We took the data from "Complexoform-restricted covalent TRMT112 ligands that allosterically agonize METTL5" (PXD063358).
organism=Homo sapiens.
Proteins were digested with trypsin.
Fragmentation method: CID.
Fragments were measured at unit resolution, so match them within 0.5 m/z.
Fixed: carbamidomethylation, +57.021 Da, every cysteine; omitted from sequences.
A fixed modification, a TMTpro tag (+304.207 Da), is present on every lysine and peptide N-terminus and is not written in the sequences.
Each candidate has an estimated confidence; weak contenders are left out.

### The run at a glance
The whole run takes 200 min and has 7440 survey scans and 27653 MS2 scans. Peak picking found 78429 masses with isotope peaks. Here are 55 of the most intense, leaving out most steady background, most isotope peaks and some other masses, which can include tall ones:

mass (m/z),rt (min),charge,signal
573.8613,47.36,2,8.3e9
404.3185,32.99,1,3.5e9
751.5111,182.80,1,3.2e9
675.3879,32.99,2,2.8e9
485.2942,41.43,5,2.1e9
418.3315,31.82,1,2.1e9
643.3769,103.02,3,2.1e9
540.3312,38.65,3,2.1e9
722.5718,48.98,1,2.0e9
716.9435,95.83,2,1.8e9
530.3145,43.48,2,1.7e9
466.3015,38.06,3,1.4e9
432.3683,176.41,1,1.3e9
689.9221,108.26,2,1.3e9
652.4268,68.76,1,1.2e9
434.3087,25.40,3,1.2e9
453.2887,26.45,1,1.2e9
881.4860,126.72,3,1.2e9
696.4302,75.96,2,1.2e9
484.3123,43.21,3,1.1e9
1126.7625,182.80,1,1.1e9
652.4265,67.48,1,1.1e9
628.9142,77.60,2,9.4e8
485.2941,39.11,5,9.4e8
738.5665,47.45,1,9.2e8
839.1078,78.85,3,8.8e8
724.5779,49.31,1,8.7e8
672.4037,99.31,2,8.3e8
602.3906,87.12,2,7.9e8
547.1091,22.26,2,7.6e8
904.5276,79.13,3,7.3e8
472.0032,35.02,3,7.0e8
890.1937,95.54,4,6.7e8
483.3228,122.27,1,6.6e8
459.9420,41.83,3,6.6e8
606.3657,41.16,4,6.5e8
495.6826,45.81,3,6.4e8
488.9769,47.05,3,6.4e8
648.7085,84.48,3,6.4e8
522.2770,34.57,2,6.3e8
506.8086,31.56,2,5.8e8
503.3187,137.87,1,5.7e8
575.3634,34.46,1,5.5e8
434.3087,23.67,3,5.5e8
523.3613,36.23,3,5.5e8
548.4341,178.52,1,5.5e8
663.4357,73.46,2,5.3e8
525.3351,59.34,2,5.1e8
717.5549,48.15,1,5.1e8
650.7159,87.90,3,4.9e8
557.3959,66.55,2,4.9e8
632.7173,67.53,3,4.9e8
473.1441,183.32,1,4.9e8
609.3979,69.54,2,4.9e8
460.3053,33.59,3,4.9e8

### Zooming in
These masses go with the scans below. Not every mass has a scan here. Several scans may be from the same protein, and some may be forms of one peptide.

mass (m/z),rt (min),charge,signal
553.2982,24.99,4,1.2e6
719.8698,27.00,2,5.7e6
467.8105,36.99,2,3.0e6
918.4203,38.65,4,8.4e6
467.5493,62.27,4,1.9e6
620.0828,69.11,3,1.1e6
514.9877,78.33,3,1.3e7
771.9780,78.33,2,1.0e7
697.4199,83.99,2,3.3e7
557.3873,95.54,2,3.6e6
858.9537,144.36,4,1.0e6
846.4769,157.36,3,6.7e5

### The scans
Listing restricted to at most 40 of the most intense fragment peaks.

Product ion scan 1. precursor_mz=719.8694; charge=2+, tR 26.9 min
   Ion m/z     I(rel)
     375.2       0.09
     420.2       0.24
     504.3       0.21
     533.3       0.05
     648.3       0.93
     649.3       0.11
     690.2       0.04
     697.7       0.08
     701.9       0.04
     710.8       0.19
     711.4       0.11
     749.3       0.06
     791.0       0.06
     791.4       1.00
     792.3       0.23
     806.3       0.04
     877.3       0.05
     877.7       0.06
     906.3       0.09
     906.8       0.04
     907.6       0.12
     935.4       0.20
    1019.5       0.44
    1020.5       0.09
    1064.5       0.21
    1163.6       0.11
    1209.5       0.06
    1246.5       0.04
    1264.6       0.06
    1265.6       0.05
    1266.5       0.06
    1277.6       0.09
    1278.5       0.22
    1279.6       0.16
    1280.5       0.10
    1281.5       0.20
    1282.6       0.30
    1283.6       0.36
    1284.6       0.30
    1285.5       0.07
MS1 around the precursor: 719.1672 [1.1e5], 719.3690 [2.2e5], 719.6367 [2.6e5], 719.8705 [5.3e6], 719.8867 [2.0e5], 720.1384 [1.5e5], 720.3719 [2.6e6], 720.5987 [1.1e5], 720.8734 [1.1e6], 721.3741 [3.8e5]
Leading candidate: DLDTGEEVTR
Certainty: 99%
Interpreted peaks:
375.2: y3
420.2: b1
504.3: y4
533.3: b2
648.3: b3
649.3: b3 M+1
690.2: y6
710.8: p-18(2+)
749.3: b4
791.4: y7
792.3: y7 M+1
806.3: b5
906.3: y8
935.4: b6
1019.5: y9
1020.5: y9 M+1
1064.5: b7
1163.6: b8
1246.5: b9-18
1264.6: b9
1265.6: b9 M+1

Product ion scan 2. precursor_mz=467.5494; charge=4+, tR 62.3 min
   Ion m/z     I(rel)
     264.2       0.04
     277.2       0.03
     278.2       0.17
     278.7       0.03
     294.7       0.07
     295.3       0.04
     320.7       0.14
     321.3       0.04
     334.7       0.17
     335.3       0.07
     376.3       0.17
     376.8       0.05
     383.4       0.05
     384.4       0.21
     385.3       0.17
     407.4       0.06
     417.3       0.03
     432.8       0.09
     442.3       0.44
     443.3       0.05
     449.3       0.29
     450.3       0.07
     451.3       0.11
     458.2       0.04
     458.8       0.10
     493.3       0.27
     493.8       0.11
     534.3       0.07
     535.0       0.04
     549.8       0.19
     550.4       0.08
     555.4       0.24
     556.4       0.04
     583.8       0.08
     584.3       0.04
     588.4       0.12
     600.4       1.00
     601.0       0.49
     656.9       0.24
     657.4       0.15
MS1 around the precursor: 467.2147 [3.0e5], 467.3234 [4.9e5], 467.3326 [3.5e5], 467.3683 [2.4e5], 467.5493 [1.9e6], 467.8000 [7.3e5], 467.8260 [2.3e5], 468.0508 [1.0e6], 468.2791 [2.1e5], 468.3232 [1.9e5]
Leading candidate: HIITLGQVIHK
Certainty: 99%
Interpreted peaks:
278.2: b2(2+)
334.7: b3(2+)
442.3: b1
443.3: b1 M+1
451.3: y1
493.3: y6(2+)
534.3: b7(2+)
549.8: y7(2+)
555.4: b2
556.4: b2 M+1
588.4: y2
600.4: y8(2+)
656.9: y9(2+)

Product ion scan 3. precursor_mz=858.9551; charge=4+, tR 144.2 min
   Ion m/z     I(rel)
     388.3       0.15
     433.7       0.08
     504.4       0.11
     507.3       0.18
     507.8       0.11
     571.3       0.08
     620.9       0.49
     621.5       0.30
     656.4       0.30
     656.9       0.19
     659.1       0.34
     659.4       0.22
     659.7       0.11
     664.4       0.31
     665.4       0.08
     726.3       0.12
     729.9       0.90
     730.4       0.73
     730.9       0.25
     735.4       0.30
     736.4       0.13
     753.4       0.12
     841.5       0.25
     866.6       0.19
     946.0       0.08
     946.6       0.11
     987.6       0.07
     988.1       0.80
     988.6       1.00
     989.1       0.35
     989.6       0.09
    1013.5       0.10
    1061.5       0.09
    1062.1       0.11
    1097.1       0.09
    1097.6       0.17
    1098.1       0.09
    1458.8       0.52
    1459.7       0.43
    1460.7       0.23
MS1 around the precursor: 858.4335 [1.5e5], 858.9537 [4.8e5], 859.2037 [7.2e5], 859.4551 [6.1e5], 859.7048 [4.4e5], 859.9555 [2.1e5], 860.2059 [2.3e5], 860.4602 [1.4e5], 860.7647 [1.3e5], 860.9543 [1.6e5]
Leading candidate: AFTELFQVACAKPPPLGLCDYPSSR
Certainty: 90%
Interpreted peaks:
571.3: b7(2+)
620.9: b8(2+)
729.9: y13(2+)
735.4: b4-18
736.4: b4-18 M+1
753.4: b4
866.6: b5
946.0: y14(2+)
988.1: b12(2+)
1013.5: b6
1061.5: y16(2+)
1097.1: y17(2+)
1458.8: y13
1459.7: y13 M+1

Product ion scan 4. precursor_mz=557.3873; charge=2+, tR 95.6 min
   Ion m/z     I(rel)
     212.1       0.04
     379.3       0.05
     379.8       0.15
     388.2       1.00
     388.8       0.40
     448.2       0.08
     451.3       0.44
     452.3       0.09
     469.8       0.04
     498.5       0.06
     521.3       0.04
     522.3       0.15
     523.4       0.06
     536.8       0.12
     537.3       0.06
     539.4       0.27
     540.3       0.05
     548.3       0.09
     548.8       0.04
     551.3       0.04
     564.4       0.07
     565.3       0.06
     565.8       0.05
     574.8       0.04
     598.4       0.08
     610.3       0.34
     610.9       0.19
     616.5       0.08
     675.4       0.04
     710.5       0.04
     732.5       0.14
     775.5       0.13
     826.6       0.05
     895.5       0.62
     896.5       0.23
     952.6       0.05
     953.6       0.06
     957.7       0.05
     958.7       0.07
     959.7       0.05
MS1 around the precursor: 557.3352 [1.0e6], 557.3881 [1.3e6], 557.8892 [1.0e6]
Leading candidate: VLVPLLR
Certainty: 90%
Interpreted peaks:
498.5: y4
548.3: p-18(2+)
598.4: b3-18
616.5: b3
710.5: y6
826.6: b5

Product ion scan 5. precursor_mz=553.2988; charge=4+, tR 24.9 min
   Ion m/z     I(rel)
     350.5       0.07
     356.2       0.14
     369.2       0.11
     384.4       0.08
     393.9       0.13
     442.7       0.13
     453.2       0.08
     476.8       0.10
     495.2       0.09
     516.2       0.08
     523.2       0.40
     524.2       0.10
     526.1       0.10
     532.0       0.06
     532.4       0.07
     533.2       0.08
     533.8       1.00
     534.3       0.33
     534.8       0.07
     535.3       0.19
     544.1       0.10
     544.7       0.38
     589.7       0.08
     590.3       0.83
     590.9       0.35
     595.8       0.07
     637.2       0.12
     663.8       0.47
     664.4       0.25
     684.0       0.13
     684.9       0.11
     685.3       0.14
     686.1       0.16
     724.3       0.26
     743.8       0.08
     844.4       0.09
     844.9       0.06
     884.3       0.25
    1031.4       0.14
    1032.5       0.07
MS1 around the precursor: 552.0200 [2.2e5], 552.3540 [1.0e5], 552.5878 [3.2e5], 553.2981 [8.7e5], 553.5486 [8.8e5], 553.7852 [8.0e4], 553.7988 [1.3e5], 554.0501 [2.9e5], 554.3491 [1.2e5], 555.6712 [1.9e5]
Leading candidate: KTNNIFCSNPNHR
Certainty: 99%
Interpreted peaks:
369.2: b1(2+)
442.7: y7(2+)
476.8: b3(2+)
516.2: y8(2+)
523.2: y4
524.2: y4 M+1
533.8: b4(2+)
590.3: b5(2+)
637.2: y5
663.8: b6(2+)
724.3: y6
743.8: b7(2+)
844.4: b9(2+)
884.3: y7
1031.4: y8
1032.5: y8 M+1

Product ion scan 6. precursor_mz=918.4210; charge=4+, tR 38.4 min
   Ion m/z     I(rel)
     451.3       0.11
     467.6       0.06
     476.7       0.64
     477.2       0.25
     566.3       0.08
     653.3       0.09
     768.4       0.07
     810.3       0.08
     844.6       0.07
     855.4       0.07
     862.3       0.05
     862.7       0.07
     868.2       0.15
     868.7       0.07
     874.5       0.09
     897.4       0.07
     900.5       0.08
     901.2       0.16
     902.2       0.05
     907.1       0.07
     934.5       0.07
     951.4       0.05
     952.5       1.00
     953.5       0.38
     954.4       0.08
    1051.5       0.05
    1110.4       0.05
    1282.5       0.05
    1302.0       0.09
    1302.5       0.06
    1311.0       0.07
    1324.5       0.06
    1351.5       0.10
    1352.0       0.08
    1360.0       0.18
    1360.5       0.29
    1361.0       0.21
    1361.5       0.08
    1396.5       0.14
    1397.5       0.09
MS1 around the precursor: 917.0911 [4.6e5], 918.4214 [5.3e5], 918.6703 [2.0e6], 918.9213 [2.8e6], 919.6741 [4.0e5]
Leading candidate: ICAQCEMEHSADGLMEQMCSSDFVVK
Certainty: 60%
Interpreted peaks:
451.3: y1
897.4: b13(2+)

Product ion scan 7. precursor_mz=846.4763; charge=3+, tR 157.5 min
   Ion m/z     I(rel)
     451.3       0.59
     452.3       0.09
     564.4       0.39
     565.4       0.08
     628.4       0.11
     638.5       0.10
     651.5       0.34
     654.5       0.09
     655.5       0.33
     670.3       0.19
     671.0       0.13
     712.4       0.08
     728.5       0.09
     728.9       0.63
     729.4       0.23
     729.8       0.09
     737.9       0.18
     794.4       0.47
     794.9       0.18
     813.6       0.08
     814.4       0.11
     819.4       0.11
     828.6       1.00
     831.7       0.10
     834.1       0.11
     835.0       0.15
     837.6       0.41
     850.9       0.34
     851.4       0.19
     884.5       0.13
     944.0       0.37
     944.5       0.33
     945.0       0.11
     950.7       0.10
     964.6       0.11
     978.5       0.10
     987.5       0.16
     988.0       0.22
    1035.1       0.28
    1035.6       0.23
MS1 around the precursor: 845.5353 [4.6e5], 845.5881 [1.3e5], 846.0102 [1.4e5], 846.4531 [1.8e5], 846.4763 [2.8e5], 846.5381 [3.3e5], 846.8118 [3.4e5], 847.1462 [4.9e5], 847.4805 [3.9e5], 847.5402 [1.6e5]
Leading candidate: FIM[Oxidation]TASSDTTVLIWSLK
Certainty: 99%
Interpreted peaks:
451.3: y1
564.4: y2
651.5: y3
712.4: b3
728.9: b11-18(2+)
737.9: b11(2+)
794.4: b12(2+)
813.6: b4
837.6: y4
850.9: b13(2+)
884.5: b5
944.0: b14(2+)
950.7: y5
988.0: b15(2+)

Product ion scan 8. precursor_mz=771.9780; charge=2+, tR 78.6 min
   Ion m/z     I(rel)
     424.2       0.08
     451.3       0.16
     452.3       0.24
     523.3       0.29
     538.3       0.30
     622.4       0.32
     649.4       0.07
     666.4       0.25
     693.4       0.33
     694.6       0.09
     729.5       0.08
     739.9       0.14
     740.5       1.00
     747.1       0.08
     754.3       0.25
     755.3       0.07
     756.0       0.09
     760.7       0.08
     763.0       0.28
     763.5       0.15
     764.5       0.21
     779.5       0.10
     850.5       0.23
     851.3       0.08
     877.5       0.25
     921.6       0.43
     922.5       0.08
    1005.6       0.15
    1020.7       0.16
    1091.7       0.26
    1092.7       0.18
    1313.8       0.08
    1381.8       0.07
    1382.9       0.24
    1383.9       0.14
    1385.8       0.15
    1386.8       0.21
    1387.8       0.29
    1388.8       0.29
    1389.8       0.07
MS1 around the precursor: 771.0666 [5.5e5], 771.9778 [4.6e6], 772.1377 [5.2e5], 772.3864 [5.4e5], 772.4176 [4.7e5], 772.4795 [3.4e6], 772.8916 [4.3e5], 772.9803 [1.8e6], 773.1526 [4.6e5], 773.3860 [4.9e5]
Leading candidate: FAVAALQSK
Certainty: 99%
Interpreted peaks:
424.2: a1
451.3: y1
452.3: b1
523.3: b2
538.3: y2
622.4: b3
649.4: y3-17
666.4: y3
693.4: b4
694.6: b4 M+1
763.0: p-18(2+)
764.5: b5
779.5: y4
850.5: y5
851.3: y5 M+1
877.5: b6
921.6: y6
922.5: y6 M+1
1005.6: b7
1020.7: y7
1091.7: y8

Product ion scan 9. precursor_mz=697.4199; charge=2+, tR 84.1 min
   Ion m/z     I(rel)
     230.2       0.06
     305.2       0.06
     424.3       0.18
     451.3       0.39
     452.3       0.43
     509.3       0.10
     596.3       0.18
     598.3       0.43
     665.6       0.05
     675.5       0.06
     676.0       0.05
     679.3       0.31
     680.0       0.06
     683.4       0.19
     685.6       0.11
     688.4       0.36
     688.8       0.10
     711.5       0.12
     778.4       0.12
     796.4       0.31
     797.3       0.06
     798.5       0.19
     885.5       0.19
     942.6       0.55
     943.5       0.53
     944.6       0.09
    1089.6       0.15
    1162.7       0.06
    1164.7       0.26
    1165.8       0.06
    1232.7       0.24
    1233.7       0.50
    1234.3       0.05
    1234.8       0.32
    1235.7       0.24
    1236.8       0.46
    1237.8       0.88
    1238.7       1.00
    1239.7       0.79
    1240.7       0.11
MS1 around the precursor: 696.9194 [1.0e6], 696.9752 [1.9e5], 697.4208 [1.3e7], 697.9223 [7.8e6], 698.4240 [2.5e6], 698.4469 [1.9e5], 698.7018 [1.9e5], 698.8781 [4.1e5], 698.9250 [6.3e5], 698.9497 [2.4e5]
Leading candidate: FGSSLFK
Certainty: 99%
Interpreted peaks:
424.3: a1
451.3: y1
452.3: b1
509.3: b2
596.3: b3
598.3: y2
683.4: b4
688.4: p-18(2+)
711.5: y3
778.4: b5-18
796.4: b5
797.3: b5 M+1
798.5: y4
885.5: y5
942.6: y6

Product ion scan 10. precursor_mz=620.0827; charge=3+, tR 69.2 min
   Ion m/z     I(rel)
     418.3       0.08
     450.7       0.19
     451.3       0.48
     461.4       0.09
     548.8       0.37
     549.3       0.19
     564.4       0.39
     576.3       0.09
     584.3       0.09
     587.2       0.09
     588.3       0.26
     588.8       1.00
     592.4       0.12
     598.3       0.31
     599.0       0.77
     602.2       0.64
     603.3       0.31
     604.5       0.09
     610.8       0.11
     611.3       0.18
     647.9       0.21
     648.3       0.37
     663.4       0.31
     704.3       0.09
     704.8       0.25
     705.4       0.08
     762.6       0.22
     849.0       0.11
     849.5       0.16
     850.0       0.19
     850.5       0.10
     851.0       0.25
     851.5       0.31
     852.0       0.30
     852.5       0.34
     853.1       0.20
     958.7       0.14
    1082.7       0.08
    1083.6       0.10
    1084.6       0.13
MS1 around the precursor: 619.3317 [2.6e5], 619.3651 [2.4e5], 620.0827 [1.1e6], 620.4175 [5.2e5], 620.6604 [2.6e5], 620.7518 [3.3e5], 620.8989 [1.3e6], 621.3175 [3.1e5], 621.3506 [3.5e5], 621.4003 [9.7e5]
Leading candidate: KYPVVVIK
Certainty: 99%
Interpreted peaks:
450.7: b2(2+)
451.3: y1
548.8: b4(2+)
564.4: y2
598.3: b5(2+)
648.3: b6(2+)
663.4: y3
704.8: b7(2+)
762.6: y4
958.7: y6

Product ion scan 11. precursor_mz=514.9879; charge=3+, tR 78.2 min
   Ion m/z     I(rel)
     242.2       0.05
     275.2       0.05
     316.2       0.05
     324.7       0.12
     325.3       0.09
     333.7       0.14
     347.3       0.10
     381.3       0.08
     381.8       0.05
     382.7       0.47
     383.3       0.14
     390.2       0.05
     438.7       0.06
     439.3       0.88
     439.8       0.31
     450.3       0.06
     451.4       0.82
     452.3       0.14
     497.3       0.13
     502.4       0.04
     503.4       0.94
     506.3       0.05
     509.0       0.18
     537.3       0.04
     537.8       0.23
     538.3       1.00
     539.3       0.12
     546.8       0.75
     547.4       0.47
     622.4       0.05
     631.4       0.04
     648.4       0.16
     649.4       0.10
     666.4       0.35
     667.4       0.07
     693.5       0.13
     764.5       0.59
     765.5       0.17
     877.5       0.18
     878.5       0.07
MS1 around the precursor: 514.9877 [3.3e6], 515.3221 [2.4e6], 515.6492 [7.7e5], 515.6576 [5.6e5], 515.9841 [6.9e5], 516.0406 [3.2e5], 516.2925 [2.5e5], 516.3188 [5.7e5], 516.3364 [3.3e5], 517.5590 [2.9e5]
Same neutral mass as scan 8, at another charge and at about the same time. Recurring here: scan 8's b3, b4, b5, b6, y1, y2 and y3.
Leading candidate: FAVAALQSK
Certainty: 99%
Interpreted peaks:
333.7: y3(2+)
347.3: b4(2+)
381.3: y4-18(2+)
382.7: b5(2+)
390.2: y4(2+)
439.3: b6(2+)
451.4: y1
503.4: b7(2+)
509.0: p-18(3+)
537.3: y8-18(2+)
538.3: y2
539.3: y2 M+1
546.8: b8(2+) or y8(2+)
622.4: b3
648.4: y3-18
666.4: y3
667.4: y3 M+1
693.5: b4
764.5: b5
765.5: b5 M+1
877.5: b6
878.5: b6 M+1

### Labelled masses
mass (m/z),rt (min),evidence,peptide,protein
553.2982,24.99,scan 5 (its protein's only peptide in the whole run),KTNNIFCSNPNHR,PML (rests on one peptide)
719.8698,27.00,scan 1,DLDTGEEVTR,TTLL12
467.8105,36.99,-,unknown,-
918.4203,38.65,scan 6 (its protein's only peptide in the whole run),ICAQCEMEHSADGLMEQMCSSDFVVK (uncertain),"SFRP5, if the peptide is right (rests on one peptide)"
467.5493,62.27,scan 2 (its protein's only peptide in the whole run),HIITLGQVIHK,MLKL (rests on one peptide)
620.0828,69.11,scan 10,KYPVVVIK,CHST7
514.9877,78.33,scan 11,FAVAALQSK,OBI1
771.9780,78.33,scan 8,FAVAALQSK,OBI1
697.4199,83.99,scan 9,FGSSLFK,OBI1
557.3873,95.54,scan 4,VLVPLLR,CHST7 (or a close relative)
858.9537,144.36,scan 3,AFTELFQVACAKPPPLGLCDYPSSR,TTLL12
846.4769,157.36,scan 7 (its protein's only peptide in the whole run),FIM[Oxidation]TASSDTTVLIWSLK,TBL2 (rests on one peptide)

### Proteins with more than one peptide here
- Scans 1 and 3: 2 peptides of Tubulin--tyrosine ligase-like protein 12 (TTLL12, Q14166). These scans cover residues 231-240 and 554-578 of its 644 residues.
- Scans 4 and 10: 2 peptides of Carbohydrate sulfotransferase 7 (CHST7, Q9NS84). These scans cover residues 243-250 and 259-265 of its 486 residues. 1 of the peptides could also come from a close relative.
- Scans 8, 9 and 11: 2 peptides of ORC ubiquitin ligase 1 (OBI1, Q5W0B1). These scans cover residues 217-225 and 668-674 of its 726 residues.